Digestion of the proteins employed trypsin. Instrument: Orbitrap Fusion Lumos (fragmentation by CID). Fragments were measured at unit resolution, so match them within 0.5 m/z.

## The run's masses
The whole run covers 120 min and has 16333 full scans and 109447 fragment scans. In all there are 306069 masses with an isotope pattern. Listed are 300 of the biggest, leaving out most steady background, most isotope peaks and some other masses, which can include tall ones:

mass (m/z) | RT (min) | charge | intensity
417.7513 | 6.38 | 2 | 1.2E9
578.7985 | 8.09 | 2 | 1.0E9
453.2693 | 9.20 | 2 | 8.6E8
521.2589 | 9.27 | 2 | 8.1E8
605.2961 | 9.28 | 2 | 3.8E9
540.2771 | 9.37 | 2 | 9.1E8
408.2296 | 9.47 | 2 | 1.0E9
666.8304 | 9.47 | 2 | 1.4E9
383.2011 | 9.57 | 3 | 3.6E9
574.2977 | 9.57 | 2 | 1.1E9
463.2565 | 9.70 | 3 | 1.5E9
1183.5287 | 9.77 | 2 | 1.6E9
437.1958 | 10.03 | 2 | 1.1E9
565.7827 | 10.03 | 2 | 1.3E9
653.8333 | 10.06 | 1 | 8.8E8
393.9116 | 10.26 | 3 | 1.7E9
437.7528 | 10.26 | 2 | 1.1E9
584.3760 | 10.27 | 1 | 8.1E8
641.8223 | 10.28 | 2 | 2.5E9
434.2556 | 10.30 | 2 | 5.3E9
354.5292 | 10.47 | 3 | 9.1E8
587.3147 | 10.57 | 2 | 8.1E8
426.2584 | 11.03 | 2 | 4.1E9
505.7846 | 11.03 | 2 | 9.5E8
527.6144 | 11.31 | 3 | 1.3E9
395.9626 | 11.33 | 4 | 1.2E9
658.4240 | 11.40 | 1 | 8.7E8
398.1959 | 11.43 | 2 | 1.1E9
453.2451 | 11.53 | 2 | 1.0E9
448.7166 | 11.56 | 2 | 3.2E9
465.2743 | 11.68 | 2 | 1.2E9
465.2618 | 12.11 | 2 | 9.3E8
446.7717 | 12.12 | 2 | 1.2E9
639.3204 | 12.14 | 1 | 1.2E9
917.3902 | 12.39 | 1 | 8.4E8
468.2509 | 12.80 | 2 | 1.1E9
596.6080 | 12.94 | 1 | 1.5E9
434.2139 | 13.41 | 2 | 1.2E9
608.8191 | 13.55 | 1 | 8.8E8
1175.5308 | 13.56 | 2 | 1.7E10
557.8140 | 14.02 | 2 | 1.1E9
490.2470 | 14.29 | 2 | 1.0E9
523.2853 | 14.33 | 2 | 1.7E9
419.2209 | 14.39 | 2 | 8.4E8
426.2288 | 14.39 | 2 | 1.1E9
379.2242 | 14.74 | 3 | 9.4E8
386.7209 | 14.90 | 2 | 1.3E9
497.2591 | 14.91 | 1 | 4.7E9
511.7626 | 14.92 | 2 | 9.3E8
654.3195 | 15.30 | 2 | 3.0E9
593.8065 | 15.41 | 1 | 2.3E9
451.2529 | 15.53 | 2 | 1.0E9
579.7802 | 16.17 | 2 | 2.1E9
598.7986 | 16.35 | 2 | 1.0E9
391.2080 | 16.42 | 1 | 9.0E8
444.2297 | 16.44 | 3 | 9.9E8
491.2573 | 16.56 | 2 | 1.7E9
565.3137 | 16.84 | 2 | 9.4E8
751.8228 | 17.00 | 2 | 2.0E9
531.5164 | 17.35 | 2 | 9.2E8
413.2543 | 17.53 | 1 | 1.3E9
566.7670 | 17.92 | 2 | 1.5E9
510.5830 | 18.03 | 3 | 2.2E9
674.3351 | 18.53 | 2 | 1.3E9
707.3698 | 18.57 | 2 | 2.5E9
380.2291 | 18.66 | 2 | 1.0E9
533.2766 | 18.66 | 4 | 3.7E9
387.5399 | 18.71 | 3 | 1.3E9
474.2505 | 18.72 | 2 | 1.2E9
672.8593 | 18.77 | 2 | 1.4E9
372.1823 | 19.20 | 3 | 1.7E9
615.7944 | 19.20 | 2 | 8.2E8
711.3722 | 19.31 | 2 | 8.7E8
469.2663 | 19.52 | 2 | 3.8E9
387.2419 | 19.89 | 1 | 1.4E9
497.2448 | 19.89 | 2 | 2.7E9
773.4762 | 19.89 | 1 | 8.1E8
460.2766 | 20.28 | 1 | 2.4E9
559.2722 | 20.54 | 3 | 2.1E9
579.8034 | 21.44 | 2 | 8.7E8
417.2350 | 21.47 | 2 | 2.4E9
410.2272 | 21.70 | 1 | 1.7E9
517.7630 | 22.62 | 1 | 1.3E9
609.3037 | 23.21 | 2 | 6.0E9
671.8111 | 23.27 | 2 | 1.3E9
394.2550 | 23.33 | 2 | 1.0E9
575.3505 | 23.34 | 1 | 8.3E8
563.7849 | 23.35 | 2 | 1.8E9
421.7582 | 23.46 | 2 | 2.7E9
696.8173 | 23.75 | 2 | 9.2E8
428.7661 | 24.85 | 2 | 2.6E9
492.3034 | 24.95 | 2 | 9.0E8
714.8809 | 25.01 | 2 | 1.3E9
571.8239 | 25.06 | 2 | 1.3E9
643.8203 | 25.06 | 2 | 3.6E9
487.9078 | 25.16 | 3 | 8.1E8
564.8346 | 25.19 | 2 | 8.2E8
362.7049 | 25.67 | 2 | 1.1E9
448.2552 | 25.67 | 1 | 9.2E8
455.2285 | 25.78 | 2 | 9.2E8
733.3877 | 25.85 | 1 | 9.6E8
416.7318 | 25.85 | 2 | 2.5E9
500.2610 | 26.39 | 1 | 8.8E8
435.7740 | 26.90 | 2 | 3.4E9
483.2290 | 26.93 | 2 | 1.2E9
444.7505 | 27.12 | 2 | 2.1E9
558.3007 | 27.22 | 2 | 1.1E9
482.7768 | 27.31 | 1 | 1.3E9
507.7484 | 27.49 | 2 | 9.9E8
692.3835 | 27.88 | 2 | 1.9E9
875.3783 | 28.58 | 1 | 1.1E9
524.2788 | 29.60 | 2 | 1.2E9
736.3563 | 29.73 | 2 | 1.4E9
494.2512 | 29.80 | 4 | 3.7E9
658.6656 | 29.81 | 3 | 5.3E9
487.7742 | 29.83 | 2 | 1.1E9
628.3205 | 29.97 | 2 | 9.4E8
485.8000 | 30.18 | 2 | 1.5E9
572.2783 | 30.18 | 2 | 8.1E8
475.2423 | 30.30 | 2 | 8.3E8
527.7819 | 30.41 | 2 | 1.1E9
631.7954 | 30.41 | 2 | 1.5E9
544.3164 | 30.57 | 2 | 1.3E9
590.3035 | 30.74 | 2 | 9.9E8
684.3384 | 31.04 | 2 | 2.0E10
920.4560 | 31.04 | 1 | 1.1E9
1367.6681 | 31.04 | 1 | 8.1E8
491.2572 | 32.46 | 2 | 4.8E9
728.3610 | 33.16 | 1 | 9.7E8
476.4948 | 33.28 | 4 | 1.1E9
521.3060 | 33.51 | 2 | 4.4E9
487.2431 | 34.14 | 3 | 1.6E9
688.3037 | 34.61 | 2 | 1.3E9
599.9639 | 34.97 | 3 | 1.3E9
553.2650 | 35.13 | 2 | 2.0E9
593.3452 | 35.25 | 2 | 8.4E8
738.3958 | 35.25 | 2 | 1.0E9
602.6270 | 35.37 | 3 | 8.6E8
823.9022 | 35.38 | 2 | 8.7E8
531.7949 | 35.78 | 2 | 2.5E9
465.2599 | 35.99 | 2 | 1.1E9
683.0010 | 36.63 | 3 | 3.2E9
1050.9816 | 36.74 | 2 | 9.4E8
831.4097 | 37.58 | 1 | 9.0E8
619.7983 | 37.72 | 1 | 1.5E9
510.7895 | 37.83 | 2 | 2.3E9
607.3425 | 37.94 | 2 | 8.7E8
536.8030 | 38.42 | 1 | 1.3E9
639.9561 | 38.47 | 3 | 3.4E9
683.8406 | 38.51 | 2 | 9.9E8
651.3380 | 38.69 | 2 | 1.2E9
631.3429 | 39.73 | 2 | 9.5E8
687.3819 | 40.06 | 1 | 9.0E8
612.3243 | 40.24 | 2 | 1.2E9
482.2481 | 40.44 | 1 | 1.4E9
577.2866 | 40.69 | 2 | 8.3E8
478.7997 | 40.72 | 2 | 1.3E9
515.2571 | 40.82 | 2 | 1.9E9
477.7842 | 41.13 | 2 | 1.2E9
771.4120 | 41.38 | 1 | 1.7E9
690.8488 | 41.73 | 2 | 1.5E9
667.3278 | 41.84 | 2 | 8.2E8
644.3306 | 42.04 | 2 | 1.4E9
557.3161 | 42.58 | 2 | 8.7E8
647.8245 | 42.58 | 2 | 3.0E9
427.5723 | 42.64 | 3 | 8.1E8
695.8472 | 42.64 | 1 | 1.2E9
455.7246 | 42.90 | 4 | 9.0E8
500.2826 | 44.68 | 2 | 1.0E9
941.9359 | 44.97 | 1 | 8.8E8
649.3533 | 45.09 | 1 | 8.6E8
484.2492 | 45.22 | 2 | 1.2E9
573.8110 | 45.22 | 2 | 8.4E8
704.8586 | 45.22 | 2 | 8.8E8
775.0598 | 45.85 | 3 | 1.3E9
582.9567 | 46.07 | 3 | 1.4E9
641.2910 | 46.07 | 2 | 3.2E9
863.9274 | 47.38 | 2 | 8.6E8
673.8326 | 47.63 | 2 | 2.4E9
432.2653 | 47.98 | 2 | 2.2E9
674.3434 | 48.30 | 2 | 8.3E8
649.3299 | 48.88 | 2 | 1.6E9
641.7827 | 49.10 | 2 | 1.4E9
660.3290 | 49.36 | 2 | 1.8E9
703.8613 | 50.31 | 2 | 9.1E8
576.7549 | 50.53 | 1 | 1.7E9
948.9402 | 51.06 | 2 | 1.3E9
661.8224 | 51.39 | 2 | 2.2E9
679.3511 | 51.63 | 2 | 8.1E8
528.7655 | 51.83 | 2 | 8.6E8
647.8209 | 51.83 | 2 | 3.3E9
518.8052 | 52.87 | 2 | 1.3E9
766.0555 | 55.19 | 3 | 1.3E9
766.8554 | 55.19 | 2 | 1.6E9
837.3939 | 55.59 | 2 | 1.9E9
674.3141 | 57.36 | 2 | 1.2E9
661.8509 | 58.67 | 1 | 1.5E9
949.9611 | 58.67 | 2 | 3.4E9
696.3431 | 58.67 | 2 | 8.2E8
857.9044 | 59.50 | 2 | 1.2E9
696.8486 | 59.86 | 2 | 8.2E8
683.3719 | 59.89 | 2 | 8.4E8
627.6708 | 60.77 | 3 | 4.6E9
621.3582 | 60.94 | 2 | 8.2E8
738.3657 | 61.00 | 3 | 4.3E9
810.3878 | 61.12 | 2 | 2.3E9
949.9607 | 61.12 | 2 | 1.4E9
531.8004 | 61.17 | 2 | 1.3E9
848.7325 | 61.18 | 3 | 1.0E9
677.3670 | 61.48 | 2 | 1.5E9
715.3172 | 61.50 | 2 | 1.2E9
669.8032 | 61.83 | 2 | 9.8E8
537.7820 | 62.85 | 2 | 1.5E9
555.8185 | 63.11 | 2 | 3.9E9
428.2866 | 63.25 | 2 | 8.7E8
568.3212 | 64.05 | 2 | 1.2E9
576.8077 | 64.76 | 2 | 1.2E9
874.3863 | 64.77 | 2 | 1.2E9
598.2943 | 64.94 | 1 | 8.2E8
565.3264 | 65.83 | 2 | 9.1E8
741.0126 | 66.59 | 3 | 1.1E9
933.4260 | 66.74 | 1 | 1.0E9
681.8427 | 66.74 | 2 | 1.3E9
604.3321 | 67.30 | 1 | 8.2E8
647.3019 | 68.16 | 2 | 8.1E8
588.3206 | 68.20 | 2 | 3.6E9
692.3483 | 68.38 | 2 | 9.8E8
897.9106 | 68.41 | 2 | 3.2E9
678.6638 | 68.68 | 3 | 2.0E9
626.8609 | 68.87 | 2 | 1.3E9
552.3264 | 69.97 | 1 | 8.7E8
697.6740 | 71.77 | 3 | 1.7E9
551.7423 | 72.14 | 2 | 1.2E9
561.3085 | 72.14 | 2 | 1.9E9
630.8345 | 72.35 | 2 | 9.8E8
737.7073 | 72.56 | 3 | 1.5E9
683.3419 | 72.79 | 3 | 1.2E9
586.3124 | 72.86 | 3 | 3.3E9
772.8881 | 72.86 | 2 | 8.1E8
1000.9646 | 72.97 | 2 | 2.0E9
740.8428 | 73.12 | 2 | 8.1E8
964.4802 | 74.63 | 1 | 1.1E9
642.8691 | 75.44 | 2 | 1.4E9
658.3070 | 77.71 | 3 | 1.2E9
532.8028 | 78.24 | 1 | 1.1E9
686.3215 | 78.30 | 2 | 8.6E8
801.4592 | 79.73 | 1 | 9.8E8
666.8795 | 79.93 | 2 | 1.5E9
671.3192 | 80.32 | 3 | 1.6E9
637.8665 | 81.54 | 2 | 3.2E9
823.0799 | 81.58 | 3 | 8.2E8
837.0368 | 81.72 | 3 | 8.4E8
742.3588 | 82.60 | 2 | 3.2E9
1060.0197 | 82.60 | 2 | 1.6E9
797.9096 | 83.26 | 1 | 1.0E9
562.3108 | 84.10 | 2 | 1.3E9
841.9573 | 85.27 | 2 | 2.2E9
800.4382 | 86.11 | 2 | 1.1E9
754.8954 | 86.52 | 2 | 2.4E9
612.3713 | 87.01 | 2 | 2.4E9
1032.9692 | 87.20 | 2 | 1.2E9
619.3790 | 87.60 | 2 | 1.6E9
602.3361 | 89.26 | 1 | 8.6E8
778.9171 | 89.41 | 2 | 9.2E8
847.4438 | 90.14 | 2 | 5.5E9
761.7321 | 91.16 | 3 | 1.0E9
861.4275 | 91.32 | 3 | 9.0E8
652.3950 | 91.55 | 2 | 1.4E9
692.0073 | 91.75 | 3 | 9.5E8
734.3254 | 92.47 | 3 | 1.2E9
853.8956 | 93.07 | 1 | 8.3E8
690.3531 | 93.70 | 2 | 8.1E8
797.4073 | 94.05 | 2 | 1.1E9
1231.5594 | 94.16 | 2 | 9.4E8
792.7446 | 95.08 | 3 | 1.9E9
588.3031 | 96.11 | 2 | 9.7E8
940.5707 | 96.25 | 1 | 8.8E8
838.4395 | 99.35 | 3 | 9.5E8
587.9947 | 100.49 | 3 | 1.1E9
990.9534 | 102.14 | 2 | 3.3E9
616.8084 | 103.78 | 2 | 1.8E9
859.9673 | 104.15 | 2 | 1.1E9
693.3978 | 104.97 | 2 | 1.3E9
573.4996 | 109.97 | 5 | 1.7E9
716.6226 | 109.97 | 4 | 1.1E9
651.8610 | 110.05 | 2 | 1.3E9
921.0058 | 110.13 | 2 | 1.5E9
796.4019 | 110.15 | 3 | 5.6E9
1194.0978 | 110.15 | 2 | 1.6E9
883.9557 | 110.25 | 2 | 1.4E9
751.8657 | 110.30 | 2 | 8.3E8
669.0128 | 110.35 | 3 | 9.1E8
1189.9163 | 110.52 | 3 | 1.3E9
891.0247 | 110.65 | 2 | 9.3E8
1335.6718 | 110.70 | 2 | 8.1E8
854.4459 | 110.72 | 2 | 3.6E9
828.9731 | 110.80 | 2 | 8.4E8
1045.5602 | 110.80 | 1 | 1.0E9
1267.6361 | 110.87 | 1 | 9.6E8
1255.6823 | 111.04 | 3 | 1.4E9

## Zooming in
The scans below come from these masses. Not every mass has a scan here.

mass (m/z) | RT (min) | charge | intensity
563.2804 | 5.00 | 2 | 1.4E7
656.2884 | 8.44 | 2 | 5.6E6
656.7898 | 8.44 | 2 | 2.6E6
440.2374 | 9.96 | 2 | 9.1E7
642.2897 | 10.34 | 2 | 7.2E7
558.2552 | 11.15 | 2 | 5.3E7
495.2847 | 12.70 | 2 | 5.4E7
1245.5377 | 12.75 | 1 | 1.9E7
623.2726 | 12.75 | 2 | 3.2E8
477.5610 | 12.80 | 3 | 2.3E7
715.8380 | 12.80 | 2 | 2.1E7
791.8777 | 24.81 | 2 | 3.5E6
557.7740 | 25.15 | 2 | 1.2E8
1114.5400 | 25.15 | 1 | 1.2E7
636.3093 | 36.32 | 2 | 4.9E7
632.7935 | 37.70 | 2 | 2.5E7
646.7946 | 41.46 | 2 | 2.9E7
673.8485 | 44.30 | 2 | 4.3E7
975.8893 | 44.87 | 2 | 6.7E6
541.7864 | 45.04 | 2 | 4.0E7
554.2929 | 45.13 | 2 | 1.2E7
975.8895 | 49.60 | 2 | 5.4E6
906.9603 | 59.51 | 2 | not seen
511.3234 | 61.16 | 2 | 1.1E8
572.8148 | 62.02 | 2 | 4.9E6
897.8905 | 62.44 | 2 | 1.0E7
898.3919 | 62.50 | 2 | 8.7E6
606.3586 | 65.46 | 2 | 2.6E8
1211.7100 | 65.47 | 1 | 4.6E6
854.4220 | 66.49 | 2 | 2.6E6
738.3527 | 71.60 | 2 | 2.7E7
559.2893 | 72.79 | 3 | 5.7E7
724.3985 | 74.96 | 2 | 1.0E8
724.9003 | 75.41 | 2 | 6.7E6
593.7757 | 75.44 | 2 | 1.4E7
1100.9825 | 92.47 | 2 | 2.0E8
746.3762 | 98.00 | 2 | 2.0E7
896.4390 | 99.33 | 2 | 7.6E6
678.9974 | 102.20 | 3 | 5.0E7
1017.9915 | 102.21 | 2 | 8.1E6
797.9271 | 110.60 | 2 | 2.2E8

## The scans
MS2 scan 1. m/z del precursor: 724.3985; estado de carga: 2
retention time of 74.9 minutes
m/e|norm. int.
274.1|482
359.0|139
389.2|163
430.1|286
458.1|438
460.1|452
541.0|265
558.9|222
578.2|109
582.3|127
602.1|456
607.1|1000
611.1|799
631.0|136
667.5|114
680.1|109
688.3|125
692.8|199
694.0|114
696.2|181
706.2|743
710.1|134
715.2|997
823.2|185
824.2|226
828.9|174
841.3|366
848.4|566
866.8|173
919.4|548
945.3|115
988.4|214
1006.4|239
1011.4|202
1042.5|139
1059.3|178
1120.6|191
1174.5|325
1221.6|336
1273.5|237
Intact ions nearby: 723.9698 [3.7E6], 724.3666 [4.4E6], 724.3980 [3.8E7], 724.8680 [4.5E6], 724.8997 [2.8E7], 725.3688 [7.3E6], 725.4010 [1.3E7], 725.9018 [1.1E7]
Fragment annotation: {"274.1": "y2 +VR", "389.2": "y3 +D", "460.1": "y4 +A", "607.1": "y5 +F", "848.4": "y7 +QI", "919.4": "y8 +A", "1006.4": "y9 +S", "1120.6": "y10 +N", "1221.6": "y11 +T", "611.1": "y11^2", "841.3": "b8", "988.4": "b9 +F", "1059.3": "b10 +A", "1174.5": "b11 +D", "1273.5": "b12 +V", "582.3": "b6-H2O", "1042.5": "b10-NH3", "715.2": "precursor-H2O^2"}
Top hit: LLTNSAQIFADVR - very high

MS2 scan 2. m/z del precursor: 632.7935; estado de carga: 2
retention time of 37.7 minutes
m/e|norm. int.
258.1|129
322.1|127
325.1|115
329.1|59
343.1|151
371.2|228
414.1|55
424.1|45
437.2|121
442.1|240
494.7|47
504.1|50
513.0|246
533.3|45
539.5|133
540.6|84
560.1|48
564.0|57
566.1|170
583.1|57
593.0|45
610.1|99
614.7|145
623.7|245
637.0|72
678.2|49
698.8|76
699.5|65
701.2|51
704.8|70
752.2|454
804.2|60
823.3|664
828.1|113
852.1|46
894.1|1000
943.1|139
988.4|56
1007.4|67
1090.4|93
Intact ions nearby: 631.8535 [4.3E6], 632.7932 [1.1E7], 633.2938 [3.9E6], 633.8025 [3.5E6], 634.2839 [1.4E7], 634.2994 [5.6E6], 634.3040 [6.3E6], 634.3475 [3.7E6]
Fragment annotation: {"322.1": "y2 +FR", "437.2": "y3 +D", "566.1": "y4 +E", "637.0": "y5 +A", "752.2": "y6 +D", "823.3": "y7 +A", "894.1": "y8 +A", "1007.4": "y9 +I", "504.1": "y9^2", "258.1": "b3 +ADA", "371.2": "b4 +I", "442.1": "b5 +A", "513.0": "b6 +A", "828.1": "b9 +DAE", "943.1": "b10 +D", "1090.4": "b11 +F", "424.1": "b5-H2O", "610.1": "b7-H2O", "343.1": "a4", "414.1": "a5", "623.7": "precursor-H2O^2"}
Top hit: ADAIAADAEDFR - very high

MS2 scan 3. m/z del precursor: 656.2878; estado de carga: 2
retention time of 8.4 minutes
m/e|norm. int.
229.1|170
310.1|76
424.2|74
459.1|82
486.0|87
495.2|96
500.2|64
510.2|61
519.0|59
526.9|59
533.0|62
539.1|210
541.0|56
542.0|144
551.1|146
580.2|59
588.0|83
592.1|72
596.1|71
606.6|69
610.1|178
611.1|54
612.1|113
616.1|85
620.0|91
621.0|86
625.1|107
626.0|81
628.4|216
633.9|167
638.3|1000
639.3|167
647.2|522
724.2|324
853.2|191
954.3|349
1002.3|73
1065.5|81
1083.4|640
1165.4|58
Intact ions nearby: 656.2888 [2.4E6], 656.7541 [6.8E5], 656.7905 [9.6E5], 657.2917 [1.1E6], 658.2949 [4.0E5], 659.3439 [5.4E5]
Fragment annotation: {"310.1": "y2 +YK", "424.2": "y3 +N", "539.1": "y4 +D", "610.1": "y5 +A", "724.2": "y6 +N", "853.2": "y7 +E", "954.3": "y8 +T", "1083.4": "y9 +E", "542.0": "y9^2", "606.6": "y10^2 +E", "229.1": "b2 +VE", "459.1": "b4 +ET", "1002.3": "b9", "1165.4": "b10 +Y", "592.1": "y5-H2O", "647.2": "precursor-H2O^2", "611.1": "y5+i"}
Top hit: VEETENADNYK - very high

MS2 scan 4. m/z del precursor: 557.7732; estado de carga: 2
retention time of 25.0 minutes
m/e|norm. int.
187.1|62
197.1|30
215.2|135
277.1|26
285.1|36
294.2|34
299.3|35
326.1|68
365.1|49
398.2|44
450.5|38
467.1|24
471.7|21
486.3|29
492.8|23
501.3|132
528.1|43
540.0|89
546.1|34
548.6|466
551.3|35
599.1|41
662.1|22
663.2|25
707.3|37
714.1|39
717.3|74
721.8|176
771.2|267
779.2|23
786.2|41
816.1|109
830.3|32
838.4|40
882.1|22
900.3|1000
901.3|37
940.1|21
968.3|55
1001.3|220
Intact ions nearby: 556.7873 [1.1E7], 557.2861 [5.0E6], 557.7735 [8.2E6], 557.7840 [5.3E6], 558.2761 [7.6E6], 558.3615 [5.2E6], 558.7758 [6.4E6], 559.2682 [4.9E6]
Fragment annotation: {"294.2": "y2 +FK", "365.1": "y3 +A", "528.1": "y4 +Y", "599.1": "y5 +A", "714.1": "y6 +D", "771.2": "y7 +G", "900.3": "y8 +E", "450.5": "y8^2", "1001.3": "y9 +T", "501.3": "y9^2", "215.2": "b2 +IT", "968.3": "b9", "277.1": "y2-NH3", "197.1": "b2-H2O", "326.1": "b3-H2O", "187.1": "a2", "548.6": "precursor-H2O^2", "901.3": "y8+i"}
Top hit: ITEGDAYAFK - very high

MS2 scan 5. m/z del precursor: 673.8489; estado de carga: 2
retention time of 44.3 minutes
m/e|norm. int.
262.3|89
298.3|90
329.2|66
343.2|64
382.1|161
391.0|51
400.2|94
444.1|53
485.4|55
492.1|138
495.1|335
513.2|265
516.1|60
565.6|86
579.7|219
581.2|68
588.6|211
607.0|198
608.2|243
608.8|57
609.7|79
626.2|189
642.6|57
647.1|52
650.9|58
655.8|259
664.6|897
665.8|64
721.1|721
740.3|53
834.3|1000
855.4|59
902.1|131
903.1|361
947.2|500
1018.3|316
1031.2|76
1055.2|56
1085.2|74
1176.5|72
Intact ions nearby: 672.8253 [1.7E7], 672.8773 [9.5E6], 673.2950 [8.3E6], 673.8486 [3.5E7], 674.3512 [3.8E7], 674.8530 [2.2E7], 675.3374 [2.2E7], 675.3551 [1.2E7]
Fragment annotation: {"262.3": "y2 +SR", "391.0": "y3 +E", "492.1": "y4 +T", "607.0": "y5 +D", "721.1": "y6 +N", "834.3": "y7 +L", "947.2": "y8 +I", "1018.3": "y9 +A", "1176.5": "y11 +GT", "588.6": "y11^2", "329.2": "b4", "400.2": "b5 +A", "513.2": "b6 +I", "626.2": "b7 +L", "740.3": "b8 +N", "855.4": "b9 +D", "1085.2": "b11 +TE", "579.7": "y11-H2O^2", "382.1": "b5-H2O", "495.1": "b6-H2O", "608.2": "b7-H2O", "664.6": "precursor-H2O^2"}
Top hit: GIGTAILNDTESR - very high

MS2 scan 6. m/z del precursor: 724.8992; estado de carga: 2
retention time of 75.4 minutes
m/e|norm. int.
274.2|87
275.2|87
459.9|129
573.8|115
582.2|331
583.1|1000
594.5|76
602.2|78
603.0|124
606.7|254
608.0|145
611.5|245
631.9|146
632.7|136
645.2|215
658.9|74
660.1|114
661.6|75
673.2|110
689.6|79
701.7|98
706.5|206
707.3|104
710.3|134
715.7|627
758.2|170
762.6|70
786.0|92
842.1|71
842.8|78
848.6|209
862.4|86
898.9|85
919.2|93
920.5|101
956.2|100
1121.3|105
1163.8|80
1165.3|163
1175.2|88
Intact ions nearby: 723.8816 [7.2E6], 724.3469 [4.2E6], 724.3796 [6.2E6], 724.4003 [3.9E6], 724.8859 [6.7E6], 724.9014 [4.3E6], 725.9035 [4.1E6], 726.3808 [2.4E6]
Fragment annotation: {"274.2": "y2 +VR", "459.9": "y4 +AD", "919.2": "y8", "602.2": "y11-H2O^2", "582.2": "b6-H2O", "583.1": "b6-NH3", "710.3": "b7-H2O"}
Top hit: LLTNSAQIFADVR via the M+1 peak - low

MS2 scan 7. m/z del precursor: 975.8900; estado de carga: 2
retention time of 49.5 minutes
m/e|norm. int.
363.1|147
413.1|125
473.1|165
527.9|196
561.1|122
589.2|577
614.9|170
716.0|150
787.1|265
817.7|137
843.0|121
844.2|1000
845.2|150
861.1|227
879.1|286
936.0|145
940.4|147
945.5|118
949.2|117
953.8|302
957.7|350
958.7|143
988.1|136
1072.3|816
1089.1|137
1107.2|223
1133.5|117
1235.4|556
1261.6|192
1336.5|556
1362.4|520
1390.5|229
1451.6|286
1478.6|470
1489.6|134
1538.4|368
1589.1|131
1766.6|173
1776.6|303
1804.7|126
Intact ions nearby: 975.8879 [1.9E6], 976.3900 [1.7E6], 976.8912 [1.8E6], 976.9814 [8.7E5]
Fragment annotation: {"363.1": "y3 +SEK", "589.2": "y5 +PE", "787.1": "y7 +PT", "844.2": "y8 +G", "1072.3": "y9 +C(nem)", "1235.4": "y10 +Y", "1336.5": "y11 +T", "1451.6": "y12 +D", "1538.4": "y13 +S", "1766.6": "y14 +C(nem)", "413.1": "b3 +SPC(nem)", "614.9": "b5 +SD", "716.0": "b6 +T", "879.1": "b7 +Y", "1107.2": "b8 +C(nem)", "1362.4": "b11 +GPT", "1804.7": "b15", "527.9": "y9-H2O^2", "861.1": "b7-H2O", "1089.1": "b8-H2O", "845.2": "y8+i"}
Top hit: SPC(nem)SDTYC(nem)GPTPESEK - very high

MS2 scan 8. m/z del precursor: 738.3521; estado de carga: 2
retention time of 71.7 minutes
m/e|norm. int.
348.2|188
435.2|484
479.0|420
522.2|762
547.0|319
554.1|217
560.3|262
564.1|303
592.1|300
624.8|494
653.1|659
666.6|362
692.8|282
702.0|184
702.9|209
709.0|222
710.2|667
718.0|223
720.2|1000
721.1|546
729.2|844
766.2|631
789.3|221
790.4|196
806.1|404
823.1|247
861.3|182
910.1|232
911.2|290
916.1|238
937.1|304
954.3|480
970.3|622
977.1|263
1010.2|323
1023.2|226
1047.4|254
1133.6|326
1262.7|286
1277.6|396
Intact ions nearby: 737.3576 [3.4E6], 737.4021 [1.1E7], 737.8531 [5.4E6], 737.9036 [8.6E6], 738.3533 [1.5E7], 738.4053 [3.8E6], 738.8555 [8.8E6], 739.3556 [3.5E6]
Fragment annotation: {"435.2": "y3 +PYR", "522.2": "y4 +S", "653.1": "y5 +M", "766.2": "y6 +I", "970.3": "y8 +GF", "1133.6": "y9 +Y", "1262.7": "y10 +E", "710.2": "b6", "823.1": "b7 +I", "954.3": "b8 +M", "1023.2": "b9-H2O", "729.2": "precursor-H2O^2"}
Top hit: VNEYGFIMSPYR - very high

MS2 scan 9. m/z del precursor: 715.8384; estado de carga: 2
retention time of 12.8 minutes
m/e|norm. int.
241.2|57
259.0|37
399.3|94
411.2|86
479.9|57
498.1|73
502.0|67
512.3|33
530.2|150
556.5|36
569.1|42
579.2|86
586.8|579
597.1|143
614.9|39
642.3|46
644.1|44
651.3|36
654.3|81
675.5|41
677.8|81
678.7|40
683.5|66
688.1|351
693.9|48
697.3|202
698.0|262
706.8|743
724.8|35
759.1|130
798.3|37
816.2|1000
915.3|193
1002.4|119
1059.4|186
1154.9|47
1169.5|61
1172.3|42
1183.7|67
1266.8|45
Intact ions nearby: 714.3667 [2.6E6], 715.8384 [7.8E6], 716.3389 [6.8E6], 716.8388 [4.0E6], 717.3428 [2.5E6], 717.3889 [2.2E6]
Fragment annotation: {"399.3": "y3 +HSR", "530.2": "y4 +M", "688.1": "y6 +TG", "759.1": "y7 +A", "816.2": "y8 +G", "915.3": "y9 +V", "1002.4": "y10 +S", "502.0": "y10^2", "1059.4": "y11 +G", "1172.3": "y12 +I", "586.8": "y12^2", "651.3": "y13^2 +E", "259.0": "b2 +EE", "1169.5": "b12", "512.3": "y4-H2O", "569.1": "y5-H2O", "798.3": "y8-H2O", "642.3": "y13-H2O^2", "241.2": "b2-H2O", "411.2": "b4-H2O", "498.1": "b5-H2O", "597.1": "b6-H2O", "654.3": "b7-H2O", "706.8": "precursor-H2O^2"}
Top hit: EEIGSVGATGMHSR - very high

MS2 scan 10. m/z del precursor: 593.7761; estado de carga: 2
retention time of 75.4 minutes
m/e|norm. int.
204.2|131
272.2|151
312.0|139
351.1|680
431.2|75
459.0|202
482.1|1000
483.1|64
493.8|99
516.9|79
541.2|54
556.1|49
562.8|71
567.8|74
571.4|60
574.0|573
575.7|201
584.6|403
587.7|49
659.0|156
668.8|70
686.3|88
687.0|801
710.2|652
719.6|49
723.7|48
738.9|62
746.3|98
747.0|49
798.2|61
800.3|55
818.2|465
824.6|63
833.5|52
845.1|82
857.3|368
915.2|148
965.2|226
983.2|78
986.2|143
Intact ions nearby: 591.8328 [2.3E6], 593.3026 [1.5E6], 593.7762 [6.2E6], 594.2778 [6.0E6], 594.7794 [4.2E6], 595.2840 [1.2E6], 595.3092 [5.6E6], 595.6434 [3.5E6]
Fragment annotation: {"351.1": "y3 +FGK", "482.1": "y4 +M", "710.2": "y6 +DI", "857.3": "y7 +F", "986.2": "y8 +E", "493.8": "y8^2", "983.2": "b8", "312.0": "b3-H2O", "459.0": "b4-H2O", "574.0": "b5-H2O", "818.2": "b7-H2O", "965.2": "b8-H2O", "584.6": "precursor-H2O^2", "483.1": "y4+i"}
Top hit: EAEFDIMFGK - very high

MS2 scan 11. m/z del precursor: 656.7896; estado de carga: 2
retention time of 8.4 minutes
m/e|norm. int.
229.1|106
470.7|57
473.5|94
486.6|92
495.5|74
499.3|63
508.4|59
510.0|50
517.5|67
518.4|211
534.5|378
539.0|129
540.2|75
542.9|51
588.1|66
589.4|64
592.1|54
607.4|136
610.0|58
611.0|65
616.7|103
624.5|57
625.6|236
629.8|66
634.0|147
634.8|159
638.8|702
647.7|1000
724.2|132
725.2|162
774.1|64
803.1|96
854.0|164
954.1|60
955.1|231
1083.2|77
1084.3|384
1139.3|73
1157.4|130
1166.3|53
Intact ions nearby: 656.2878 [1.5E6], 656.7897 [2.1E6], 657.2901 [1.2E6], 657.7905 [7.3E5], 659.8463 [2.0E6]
Fragment annotation: {"539.0": "y4", "610.0": "y5 +A", "725.2": "y6 +N(deam)", "854.0": "y7 +E", "955.1": "y8 +T", "1084.3": "y9 +E", "607.4": "y10^2 +E", "229.1": "b2 +VE", "588.1": "b5 +ETE", "774.1": "b7 +N(deam)A", "1166.3": "b10 +DNY", "592.1": "y5-H2O", "647.7": "precursor-H2O^2"}
Top hit: VEETEN(deam)ADNYK - low; VEETENADNYK via the M+1 peak - very low; VEETENADN(deam)YK - very low
The 1 Da shift has two readings: isotope or deamidation.

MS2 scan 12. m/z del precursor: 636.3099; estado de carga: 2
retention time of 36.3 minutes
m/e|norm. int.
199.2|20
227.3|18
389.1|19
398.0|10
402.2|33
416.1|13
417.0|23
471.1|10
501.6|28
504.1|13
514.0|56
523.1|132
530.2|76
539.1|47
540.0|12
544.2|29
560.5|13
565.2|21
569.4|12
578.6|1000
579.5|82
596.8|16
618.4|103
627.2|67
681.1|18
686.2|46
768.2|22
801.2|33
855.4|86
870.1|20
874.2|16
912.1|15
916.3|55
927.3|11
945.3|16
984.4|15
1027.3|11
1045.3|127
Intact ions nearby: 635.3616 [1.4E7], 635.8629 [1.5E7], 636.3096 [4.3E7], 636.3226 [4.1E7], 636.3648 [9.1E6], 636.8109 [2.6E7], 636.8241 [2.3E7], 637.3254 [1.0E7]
Fragment annotation: {"544.2": "y5", "768.2": "y7 +SH", "855.4": "y8 +S", "501.6": "y9^2 +F", "530.2": "y10^2 +G", "578.6": "y11^2 +P", "417.0": "b4", "627.2": "precursor-H2O^2"}
Top hit: DPGFSSHQAVAR - very high

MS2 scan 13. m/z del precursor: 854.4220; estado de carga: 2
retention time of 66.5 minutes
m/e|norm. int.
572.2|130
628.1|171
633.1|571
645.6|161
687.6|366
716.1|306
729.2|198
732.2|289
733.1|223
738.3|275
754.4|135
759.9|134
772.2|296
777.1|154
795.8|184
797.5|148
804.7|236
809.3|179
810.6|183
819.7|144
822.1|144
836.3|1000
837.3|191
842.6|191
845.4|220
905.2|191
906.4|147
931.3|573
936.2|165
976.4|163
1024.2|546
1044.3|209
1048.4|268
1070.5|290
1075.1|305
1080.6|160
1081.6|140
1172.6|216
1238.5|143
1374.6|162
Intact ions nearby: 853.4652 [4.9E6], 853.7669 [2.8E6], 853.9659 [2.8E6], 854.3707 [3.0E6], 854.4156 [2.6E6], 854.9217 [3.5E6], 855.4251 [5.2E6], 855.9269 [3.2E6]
Fragment annotation: {"633.1": "y6", "732.2": "y7 +V", "931.3": "y9 +AQ", "1044.3": "y10 +L", "1172.6": "y11 +Q", "716.1": "y13^2 +MQ", "777.1": "b6", "976.4": "b8 +AQ", "1075.1": "b9 +V", "845.4": "precursor-H2O^2"}
Top hit: FEMQQLAQVSQEAAK - high

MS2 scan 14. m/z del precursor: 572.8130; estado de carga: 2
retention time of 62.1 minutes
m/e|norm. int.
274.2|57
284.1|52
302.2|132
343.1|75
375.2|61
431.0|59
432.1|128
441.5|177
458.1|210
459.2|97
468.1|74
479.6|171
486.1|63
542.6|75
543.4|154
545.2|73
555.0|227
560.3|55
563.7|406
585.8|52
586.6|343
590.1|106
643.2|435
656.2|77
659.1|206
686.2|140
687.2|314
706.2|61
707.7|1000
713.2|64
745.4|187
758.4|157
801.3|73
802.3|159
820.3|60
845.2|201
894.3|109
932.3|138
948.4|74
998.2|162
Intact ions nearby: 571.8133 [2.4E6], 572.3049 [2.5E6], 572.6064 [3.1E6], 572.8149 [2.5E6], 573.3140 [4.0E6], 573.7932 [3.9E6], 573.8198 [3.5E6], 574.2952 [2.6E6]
Fragment annotation: {"375.2": "y3 +DLK", "432.1": "y4 +G", "545.2": "y5 +I", "659.1": "y6 +N", "758.4": "y7 +V", "845.2": "y8 +S", "479.6": "y9^2 +L", "486.1": "b5", "713.2": "b7 +NI", "998.2": "b10 +GDL", "468.1": "b5-H2O", "458.1": "a5", "563.7": "precursor-H2O^2"}
Top hit: ADLSVNIGDLK - very high

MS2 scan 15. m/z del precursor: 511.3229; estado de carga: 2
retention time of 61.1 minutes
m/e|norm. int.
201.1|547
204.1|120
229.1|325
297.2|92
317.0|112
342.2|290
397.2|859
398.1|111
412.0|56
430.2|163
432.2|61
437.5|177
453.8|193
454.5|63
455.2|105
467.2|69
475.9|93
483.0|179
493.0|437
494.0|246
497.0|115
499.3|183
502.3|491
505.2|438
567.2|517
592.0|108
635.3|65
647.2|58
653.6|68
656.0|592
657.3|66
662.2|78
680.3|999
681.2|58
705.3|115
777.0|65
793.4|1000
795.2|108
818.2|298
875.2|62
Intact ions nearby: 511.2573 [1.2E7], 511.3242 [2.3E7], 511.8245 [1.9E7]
Fragment annotation: {"204.1": "y2 +GK", "317.0": "y3 +I", "430.2": "y4 +I", "567.2": "y5 +H", "680.3": "y6 +I", "793.4": "y7 +I", "397.2": "y7^2", "453.8": "y8^2 +I", "229.1": "b2 +DI", "342.2": "b3 +I", "455.2": "b4 +I", "592.0": "b5 +H", "705.3": "b6 +I", "818.2": "b7 +I", "875.2": "b8 +G", "201.1": "a2", "502.3": "precursor-H2O^2", "681.2": "y6+i"}
Top hit: DIIIHIIGK - very high

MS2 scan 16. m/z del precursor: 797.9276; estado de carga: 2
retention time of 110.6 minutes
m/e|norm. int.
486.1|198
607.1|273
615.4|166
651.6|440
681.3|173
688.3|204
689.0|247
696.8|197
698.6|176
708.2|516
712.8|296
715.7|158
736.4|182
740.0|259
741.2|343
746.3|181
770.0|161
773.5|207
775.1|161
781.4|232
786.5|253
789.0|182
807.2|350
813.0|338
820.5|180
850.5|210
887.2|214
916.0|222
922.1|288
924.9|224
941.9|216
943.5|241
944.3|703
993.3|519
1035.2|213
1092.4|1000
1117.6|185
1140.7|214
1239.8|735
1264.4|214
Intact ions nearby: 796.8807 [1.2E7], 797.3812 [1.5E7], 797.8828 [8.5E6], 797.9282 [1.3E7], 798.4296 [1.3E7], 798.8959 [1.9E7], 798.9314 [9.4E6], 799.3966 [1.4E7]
Fragment annotation: {"607.1": "y5", "708.2": "y6 +T", "807.2": "y7 +V", "1035.2": "y9 +EV", "1092.4": "y10 +G", "1239.8": "y11 +F", "712.8": "y13^2 +NA", "689.0": "b7", "887.2": "b9 +VV", "1264.4": "b12 +TEF", "486.1": "b5-NH3", "770.0": "b8-H2O", "789.0": "precursor-H2O^2"}
Top hit: AVNAFGEVVTEFLAK - very high

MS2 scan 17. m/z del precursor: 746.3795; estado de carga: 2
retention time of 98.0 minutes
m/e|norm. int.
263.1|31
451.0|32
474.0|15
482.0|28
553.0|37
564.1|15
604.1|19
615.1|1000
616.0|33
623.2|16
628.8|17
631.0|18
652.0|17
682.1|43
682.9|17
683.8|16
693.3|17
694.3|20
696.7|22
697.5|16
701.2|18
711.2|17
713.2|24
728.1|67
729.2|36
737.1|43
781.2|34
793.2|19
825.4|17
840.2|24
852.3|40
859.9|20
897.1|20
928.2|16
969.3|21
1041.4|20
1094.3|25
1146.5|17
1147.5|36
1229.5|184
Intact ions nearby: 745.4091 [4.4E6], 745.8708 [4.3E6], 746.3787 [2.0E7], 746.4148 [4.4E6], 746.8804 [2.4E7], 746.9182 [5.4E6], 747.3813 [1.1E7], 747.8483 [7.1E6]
Fragment annotation: {"451.0": "y3 +YIR", "840.2": "y6 +FEL", "969.3": "y7 +E", "1229.5": "y9 +PY", "615.1": "y9^2", "696.7": "y10^2 +Y", "263.1": "b2 +VY", "1041.4": "b8", "781.2": "b6-H2O", "737.1": "precursor-H2O^2"}
Top hit: VYPYEFELYIR - very high

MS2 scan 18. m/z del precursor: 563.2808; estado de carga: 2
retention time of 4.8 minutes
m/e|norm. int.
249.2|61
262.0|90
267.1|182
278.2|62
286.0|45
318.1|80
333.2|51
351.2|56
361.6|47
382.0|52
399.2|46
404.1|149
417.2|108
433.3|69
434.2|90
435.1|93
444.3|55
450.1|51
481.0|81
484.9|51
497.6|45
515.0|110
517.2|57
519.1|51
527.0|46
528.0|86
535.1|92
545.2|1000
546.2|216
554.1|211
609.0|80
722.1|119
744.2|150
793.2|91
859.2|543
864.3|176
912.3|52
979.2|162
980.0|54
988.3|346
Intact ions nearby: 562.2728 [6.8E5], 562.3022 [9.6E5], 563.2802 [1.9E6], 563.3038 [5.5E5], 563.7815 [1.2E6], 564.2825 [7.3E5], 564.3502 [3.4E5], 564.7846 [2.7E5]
Fragment annotation: {"262.0": "y2 +DK", "333.2": "y3 +A", "404.1": "y4 +A", "517.2": "y5 +I", "744.2": "y7 +VQ", "859.2": "y8 +D", "988.3": "y9 +E", "267.1": "b2 +HE", "382.0": "b3 +D", "481.0": "b4 +V", "609.0": "b5 +Q", "722.1": "b6 +I", "793.2": "b7 +A", "864.3": "b8 +A", "979.2": "b9 +D", "554.1": "precursor-H2O^2"}
Top hit: HEDVQIAADK - very high

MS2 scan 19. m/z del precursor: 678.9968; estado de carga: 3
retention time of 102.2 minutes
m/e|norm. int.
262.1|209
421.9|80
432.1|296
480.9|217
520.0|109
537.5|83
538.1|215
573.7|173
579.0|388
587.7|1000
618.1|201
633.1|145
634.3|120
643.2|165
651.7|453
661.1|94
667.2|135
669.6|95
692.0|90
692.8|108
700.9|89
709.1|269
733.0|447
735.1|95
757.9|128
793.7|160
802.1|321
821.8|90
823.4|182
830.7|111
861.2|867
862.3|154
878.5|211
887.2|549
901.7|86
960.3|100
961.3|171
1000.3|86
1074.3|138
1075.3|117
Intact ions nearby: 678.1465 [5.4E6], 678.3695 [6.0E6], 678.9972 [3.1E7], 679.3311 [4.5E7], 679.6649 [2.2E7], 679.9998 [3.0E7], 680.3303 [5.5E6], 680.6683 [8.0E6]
Fragment annotation: {"262.1": "y2 +SR", "432.1": "y4 +GI", "618.1": "y5 +W", "733.0": "y6 +D", "861.2": "y7 +Q", "960.3": "y8 +V", "1074.3": "y9 +N", "961.3": "b8", "587.7": "b10^2 +NV", "651.7": "b11^2 +Q", "709.1": "b12^2 +D", "802.1": "b13^2 +W", "830.7": "b14^2 +G", "887.2": "b15^2 +I", "421.9": "y7-H2O^2", "821.8": "b14-H2O^2", "480.9": "b8^2 or y8^2", "538.1": "b9^2 or y9^2", "793.7": "b13-NH3^2 or b13-H2O^2", "862.3": "y7+i"}
Top hit: GRFGDWLENVQDWGISR - very high

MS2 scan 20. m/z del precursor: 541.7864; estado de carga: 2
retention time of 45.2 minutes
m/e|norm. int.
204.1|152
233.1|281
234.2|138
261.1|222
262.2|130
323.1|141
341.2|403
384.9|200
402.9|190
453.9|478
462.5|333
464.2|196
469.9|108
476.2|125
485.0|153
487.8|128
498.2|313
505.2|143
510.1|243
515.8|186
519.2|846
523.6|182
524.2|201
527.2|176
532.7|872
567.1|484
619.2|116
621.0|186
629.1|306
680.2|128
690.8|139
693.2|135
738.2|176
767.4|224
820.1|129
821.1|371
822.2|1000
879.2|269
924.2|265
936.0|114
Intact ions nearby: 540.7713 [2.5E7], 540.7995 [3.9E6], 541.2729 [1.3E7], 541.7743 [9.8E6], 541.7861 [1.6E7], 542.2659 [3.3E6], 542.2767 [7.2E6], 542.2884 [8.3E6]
Fragment annotation: {"204.1": "y2 +GK", "341.2": "y3 +H", "453.9": "y4 +L", "567.1": "y5 +L", "680.2": "y6 +I", "767.4": "y7 +S", "402.9": "b3 +C(nem)SS", "515.8": "b4 +I", "629.1": "b5 +L", "879.2": "b7 +LH", "384.9": "b3-H2O", "532.7": "precursor-H2O^2"}
Top hit: C(nem)SSILLHGK - very high

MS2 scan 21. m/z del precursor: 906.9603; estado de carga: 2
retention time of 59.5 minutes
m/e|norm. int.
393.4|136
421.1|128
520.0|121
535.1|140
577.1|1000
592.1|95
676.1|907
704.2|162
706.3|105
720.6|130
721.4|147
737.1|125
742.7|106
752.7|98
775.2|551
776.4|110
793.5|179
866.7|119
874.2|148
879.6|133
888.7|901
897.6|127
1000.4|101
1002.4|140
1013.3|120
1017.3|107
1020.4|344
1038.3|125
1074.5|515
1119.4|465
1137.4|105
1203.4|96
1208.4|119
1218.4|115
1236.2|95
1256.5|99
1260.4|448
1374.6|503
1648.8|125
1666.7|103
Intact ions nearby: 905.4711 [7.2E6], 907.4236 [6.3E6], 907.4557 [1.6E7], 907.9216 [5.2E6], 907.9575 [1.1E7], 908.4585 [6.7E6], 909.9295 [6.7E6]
Fragment annotation: {"520.0": "y4", "577.1": "y5 +G", "676.1": "y6 +V", "775.2": "y7 +V", "888.7": "y8 +I", "1017.3": "y9 +E", "1074.5": "y10 +G", "1203.4": "y11 +E", "1260.4": "y12 +G", "1374.6": "y13 +N", "737.1": "y14^2 +V", "1038.3": "b10", "1137.4": "b11 +V", "1666.7": "b16", "1000.4": "y9-NH3", "421.1": "b4-H2O", "535.1": "b5-H2O", "592.1": "b6-H2O", "721.4": "b7-H2O", "1020.4": "b10-H2O", "1119.4": "b11-H2O", "1218.4": "b12-H2O", "1648.8": "b16-H2O", "1208.4": "a12", "897.6": "precursor-H2O^2", "776.4": "y7+i"}
Top hit: EPIVNGEGEIVVGQNMK - very high

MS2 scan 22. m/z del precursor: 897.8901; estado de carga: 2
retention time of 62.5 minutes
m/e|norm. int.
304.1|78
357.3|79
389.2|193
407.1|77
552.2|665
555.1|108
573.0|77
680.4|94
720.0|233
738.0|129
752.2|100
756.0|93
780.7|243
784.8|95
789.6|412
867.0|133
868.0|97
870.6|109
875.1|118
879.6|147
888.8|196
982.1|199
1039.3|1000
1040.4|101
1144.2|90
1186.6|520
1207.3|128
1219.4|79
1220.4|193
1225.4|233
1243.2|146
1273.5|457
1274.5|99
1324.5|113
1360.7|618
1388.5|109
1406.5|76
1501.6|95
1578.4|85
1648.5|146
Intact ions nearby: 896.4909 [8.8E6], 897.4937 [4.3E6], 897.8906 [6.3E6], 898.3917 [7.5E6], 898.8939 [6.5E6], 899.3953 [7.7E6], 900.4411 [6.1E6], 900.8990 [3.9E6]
Fragment annotation: {"389.2": "y3 +LEK", "552.2": "y4 +Y", "752.2": "y6 +TV", "867.0": "y7 +D", "982.1": "y8 +D", "1039.3": "y9 +G", "1186.6": "y10 +F", "1273.5": "y11 +S", "1360.7": "y12 +S", "1578.4": "y14 +SM", "789.6": "y14^2", "304.1": "b3 +SES", "756.0": "b7", "1144.2": "b11", "1243.2": "b12 +V", "1406.5": "b13 +Y", "1648.5": "b15 +LE", "780.7": "y14-H2O^2", "738.0": "b7-H2O", "1225.4": "b12-H2O", "1388.5": "b13-H2O", "1501.6": "b14-H2O", "407.1": "a4", "888.8": "precursor-H2O^2", "1040.4": "y9+i", "1274.5": "y11+i"}
Top hit: SESMSSFGDDTVYLEK - very high

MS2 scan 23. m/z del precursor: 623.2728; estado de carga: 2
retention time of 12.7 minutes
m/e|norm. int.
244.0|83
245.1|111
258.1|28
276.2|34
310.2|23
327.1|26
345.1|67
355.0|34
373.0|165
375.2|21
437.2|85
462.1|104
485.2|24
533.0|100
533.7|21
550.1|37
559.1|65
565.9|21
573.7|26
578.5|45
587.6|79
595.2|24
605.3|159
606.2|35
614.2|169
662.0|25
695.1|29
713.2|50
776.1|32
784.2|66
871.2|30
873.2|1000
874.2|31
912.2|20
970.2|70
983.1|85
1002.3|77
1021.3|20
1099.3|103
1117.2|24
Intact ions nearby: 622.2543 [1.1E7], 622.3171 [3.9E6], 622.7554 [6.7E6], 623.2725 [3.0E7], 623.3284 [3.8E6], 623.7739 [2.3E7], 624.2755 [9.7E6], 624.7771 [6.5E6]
Fragment annotation: {"462.1": "y3 +WEK", "533.0": "y4 +A", "776.1": "y6 +NE", "873.2": "y7 +P", "437.2": "y7^2", "1002.3": "y8 +E", "1117.2": "y9 +D", "559.1": "y9^2", "587.6": "y10^2 +G", "244.0": "b3 +AGD", "373.0": "b4 +E", "713.2": "b7 +PNE", "784.2": "b8 +A", "970.2": "b9 +W", "1099.3": "b10 +E", "258.1": "y2-H2O", "355.0": "b4-H2O", "695.1": "b7-H2O", "345.1": "a4", "614.2": "precursor-H2O^2", "874.2": "y7+i"}
Top hit: AGDEPNEAWEK - very high

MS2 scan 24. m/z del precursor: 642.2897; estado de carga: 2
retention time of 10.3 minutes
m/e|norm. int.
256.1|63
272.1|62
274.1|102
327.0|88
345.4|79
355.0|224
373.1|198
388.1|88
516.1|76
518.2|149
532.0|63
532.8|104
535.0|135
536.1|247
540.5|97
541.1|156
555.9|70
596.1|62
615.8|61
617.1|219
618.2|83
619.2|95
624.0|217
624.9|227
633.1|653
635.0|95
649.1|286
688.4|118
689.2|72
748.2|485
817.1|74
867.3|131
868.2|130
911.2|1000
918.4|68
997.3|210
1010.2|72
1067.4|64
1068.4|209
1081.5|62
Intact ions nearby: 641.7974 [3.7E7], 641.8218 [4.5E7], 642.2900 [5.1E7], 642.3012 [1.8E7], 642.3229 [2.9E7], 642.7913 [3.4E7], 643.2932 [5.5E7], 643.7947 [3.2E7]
Fragment annotation: {"535.0": "y5", "649.1": "y6 +N", "748.2": "y7 +V", "911.2": "y8 +Y", "1010.2": "y9 +V", "274.1": "b3 +GDT", "373.1": "b4 +V", "536.1": "b5 +Y", "256.1": "b3-H2O", "355.0": "b4-H2O", "518.2": "b5-H2O", "617.1": "b6-H2O", "633.1": "precursor-H2O^2", "618.2": "b6-H2O+i"}
Top hit: GDTVYVNSGEDK - very high

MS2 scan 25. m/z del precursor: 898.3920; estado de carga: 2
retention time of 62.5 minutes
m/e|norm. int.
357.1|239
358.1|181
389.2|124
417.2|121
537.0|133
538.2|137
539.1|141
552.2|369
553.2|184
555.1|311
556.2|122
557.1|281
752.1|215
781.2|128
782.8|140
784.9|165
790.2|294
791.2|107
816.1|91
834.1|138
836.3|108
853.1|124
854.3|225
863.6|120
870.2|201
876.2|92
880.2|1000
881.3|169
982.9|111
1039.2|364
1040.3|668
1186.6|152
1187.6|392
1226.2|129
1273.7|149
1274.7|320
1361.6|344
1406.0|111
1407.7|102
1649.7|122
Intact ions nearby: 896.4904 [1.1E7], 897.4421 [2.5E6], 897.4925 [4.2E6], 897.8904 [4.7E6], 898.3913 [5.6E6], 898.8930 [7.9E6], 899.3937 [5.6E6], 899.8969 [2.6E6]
Fragment annotation: {"389.2": "y3 +LEK", "552.2": "y4 +Y", "1039.2": "y9", "1186.6": "y10 +F", "1273.7": "y11 +S", "790.2": "y14^2 +SMS", "854.3": "y15^2 +E", "417.2": "b4-H2O"}
Top hit: SESMSSFGDDTVYLEK via the M+1 peak - very high

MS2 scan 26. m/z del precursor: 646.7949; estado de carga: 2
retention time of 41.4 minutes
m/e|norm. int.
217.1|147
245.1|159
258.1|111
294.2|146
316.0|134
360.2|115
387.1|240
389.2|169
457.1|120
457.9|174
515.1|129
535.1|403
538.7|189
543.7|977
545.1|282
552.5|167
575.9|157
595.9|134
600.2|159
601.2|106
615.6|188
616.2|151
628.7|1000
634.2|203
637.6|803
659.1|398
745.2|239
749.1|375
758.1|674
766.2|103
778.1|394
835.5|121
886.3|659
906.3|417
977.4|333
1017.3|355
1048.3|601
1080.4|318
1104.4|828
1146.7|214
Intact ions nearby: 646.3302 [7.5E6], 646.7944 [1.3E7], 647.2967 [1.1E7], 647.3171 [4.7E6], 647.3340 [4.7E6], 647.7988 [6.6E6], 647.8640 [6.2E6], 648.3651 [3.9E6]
Fragment annotation: {"294.2": "y2 +FK", "457.1": "y3 +Y", "659.1": "y5 +DS", "758.1": "y6 +V", "886.3": "y7 +Q", "1017.3": "y8 +M", "1104.4": "y9 +S", "535.1": "b5", "634.2": "b6 +V", "749.1": "b7 +D", "258.1": "b3-H2O", "389.2": "b4-H2O", "616.2": "b6-H2O", "637.6": "precursor-H2O^2"}
Top hit: TSSMQVDSYFK - very high

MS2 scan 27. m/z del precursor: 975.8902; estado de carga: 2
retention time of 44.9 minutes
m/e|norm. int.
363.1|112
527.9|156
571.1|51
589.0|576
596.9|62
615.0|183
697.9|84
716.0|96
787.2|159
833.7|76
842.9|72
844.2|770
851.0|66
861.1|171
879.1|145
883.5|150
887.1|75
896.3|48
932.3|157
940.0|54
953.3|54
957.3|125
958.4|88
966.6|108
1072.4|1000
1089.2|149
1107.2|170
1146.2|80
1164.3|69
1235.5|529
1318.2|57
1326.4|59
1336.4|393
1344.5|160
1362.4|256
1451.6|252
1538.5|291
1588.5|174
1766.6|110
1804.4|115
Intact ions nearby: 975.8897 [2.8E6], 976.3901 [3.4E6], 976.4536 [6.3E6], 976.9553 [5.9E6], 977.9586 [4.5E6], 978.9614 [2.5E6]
Same precursor as scan 7, but 5 min earlier. Shared peaks include that scan's y7, y8, y9, y10, y11, y12, y13 and y14.
Fragment annotation: {"363.1": "y3 +SEK", "589.0": "y5 +PE", "787.2": "y7 +PT", "844.2": "y8 +G", "1072.4": "y9 +C(nem)", "1235.5": "y10 +Y", "1336.4": "y11 +T", "1451.6": "y12 +D", "1538.5": "y13 +S", "1766.6": "y14 +C(nem)", "883.5": "y14^2", "932.3": "y15^2 +P", "615.0": "b5", "716.0": "b6 +T", "879.1": "b7 +Y", "1107.2": "b8 +C(nem)", "1164.3": "b9 +G", "1362.4": "b11 +PT", "1588.5": "b13 +PE", "1804.4": "b15 +SE", "571.1": "y5-H2O", "1318.2": "y11-H2O", "596.9": "b5-H2O", "697.9": "b6-H2O", "861.1": "b7-H2O", "1089.2": "b8-H2O", "1146.2": "b9-H2O", "1344.5": "b11-H2O", "851.0": "a7", "966.6": "precursor-H2O^2"}
Top hit: SPC(nem)SDTYC(nem)GPTPESEK - very high

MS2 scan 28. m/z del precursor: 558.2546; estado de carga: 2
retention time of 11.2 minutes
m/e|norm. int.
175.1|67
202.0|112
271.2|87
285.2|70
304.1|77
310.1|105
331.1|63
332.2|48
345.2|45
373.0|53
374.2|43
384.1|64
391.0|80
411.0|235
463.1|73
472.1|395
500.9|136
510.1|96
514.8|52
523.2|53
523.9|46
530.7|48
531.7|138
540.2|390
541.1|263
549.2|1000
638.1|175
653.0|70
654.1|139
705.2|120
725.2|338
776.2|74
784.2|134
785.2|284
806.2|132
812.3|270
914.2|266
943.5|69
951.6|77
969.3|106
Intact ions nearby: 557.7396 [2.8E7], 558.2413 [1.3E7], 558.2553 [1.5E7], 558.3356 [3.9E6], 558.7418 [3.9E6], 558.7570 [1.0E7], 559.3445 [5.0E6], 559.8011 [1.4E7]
Fragment annotation: {"310.1": "y2 +YK", "411.0": "y3 +T", "510.1": "y4 +V", "638.1": "y5 +Q", "725.2": "y6 +S", "812.3": "y7 +S", "472.1": "y8^2 +M", "304.1": "b3 +GDM", "391.0": "b4 +S", "705.2": "b7 +SQV", "806.2": "b8 +T", "969.3": "b9 +Y", "463.1": "y8-H2O^2", "373.0": "b4-H2O", "549.2": "precursor-H2O^2"}
Top hit: GDMSSQVTYK - very high

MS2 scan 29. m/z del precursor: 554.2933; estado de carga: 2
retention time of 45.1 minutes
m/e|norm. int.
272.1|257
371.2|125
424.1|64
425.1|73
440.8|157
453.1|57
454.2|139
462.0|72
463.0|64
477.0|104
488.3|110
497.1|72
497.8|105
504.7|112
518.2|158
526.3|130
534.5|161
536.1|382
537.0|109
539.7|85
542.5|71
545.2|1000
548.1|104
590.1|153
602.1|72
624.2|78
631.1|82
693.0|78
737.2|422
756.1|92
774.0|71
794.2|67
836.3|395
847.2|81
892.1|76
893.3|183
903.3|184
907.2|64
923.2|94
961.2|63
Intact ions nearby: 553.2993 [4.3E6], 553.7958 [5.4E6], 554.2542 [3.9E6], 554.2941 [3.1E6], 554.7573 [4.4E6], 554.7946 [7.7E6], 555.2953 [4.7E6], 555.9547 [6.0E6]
Fragment annotation: no ion series assigned
Top hit: not identified

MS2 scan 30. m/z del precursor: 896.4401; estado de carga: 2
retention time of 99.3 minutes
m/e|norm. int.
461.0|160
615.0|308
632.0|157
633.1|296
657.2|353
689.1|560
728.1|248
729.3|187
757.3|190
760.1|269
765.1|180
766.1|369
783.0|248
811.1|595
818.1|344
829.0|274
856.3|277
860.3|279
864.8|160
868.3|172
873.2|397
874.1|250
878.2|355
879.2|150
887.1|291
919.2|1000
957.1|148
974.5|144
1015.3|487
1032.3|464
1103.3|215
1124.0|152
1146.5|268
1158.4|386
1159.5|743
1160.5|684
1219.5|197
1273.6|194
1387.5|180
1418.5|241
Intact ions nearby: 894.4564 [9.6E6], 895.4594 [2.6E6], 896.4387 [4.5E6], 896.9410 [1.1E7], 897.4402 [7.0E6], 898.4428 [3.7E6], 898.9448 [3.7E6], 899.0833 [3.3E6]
Fragment annotation: {"461.0": "y3 +QWK", "689.1": "y4 +C(nem)", "818.1": "y5 +E", "919.2": "y6 +T", "1032.3": "y7 +I", "1273.6": "y9 +LQ", "1387.5": "y10 +N", "811.1": "y12^2 +FS", "632.0": "b6", "873.2": "b8 +QI", "974.5": "b9 +T", "1103.3": "b10 +E", "1015.3": "y7-NH3", "615.0": "b6-NH3", "856.3": "b8-NH3", "887.1": "precursor-H2O^2", "874.1": "b8+i"}
Top hit: AVFSNLQITEC(nem)QWK - very high

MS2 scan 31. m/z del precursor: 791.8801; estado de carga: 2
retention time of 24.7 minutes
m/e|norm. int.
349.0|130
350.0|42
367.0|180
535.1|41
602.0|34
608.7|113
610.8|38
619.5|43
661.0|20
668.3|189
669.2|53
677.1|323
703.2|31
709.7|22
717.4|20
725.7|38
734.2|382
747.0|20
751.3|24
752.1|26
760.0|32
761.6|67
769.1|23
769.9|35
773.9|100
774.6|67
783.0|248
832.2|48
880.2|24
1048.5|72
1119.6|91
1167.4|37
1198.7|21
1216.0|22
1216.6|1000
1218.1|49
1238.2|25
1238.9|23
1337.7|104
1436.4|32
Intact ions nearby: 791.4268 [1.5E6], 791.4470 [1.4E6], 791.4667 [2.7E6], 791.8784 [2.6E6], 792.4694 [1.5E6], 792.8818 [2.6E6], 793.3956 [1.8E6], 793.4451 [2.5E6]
Fragment annotation: {"703.2": "y6", "832.2": "y7 +E", "1048.5": "y9 +SE", "1119.6": "y10 +A", "1216.6": "y11 +P", "608.7": "y11^2", "677.1": "y12^2 +H", "367.0": "b3 +DNH", "535.1": "b5 +PA", "751.3": "b7 +SE", "880.2": "b8 +E", "1167.4": "b10 +TW", "1238.2": "b11 +A", "1337.7": "b12 +V", "1436.4": "b13 +V", "1198.7": "y11-H2O", "668.3": "y12-H2O^2", "349.0": "b3-H2O", "734.2": "y13^2 or b7-NH3", "783.0": "precursor-H2O^2"}
Top hit: DNHPASEETWAVVK - very high

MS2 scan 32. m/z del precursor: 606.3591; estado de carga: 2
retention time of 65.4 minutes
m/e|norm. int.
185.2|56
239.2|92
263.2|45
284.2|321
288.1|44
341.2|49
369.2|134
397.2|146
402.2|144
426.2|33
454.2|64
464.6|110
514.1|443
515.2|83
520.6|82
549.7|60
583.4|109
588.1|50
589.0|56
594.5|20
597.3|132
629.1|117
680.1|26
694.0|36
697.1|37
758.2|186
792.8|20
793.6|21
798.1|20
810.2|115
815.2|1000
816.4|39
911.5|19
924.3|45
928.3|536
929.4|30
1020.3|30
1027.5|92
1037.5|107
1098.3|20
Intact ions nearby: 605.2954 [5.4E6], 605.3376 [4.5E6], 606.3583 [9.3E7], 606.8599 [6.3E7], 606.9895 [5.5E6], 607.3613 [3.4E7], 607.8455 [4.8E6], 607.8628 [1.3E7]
Fragment annotation: {"288.1": "y2 +IR", "402.2": "y3 +N", "629.1": "y5 +NL", "758.2": "y6 +E", "815.2": "y7 +G", "928.3": "y8 +I", "464.6": "y8^2", "1027.5": "y9 +V", "514.1": "y9^2", "549.7": "y10^2 +A", "185.2": "b2 +IA", "284.2": "b3 +V", "397.2": "b4 +I", "454.2": "b5 +G", "583.4": "b6 +E", "697.1": "b7 +N", "810.2": "b8 +L", "924.3": "b9 +N", "1037.5": "b10 +I", "798.1": "y7-NH3", "680.1": "b7-NH3", "1020.3": "b10-NH3", "369.2": "a4", "426.2": "a5", "597.3": "precursor-H2O^2", "816.4": "y7+i", "929.4": "y8+i"}
Top hit: IAVIGENLNIR - very high

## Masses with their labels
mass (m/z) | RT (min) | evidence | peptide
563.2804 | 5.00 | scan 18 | HEDVQIAADK
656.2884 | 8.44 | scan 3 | VEETENADNYK
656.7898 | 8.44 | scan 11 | VEETEN(deam)ADNYK (only a guess)
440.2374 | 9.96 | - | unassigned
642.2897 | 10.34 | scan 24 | GDTVYVNSGEDK
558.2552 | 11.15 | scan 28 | GDMSSQVTYK
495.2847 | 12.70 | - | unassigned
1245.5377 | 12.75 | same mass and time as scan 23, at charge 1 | AGDEPNEAWEK
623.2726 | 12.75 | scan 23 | AGDEPNEAWEK
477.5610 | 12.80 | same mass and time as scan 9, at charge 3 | EEIGSVGATGMHSR
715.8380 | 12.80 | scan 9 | EEIGSVGATGMHSR
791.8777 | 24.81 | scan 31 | DNHPASEETWAVVK
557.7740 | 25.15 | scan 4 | ITEGDAYAFK
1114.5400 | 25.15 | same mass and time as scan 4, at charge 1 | ITEGDAYAFK
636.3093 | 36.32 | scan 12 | DPGFSSHQAVAR
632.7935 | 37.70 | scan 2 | ADAIAADAEDFR
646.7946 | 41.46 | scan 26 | TSSMQVDSYFK
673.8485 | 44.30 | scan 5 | GIGTAILNDTESR
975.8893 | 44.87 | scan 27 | SPC(nem)SDTYC(nem)GPTPESEK
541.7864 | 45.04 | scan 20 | C(nem)SSILLHGK
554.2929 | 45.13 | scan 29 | unassigned
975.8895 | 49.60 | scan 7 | SPC(nem)SDTYC(nem)GPTPESEK
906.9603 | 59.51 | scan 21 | EPIVNGEGEIVVGQNMK
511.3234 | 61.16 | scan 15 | DIIIHIIGK
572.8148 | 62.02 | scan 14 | ADLSVNIGDLK
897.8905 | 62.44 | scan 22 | SESMSSFGDDTVYLEK
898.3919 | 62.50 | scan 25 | SESMSSFGDDTVYLEK via the M+1 peak
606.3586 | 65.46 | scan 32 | IAVIGENLNIR
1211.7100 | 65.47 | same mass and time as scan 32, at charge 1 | IAVIGENLNIR
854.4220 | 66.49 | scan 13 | FEMQQLAQVSQEAAK
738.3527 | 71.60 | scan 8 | VNEYGFIMSPYR
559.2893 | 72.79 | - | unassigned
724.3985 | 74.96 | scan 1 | LLTNSAQIFADVR
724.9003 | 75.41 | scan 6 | LLTNSAQIFADVR via the M+1 peak (only a guess)
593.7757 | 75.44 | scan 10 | EAEFDIMFGK
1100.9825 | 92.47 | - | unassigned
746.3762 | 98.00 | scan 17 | VYPYEFELYIR
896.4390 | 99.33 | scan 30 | AVFSNLQITEC(nem)QWK
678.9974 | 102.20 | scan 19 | GRFGDWLENVQDWGISR
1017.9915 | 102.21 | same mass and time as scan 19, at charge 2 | GRFGDWLENVQDWGISR
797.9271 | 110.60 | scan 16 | AVNAFGEVVTEFLAK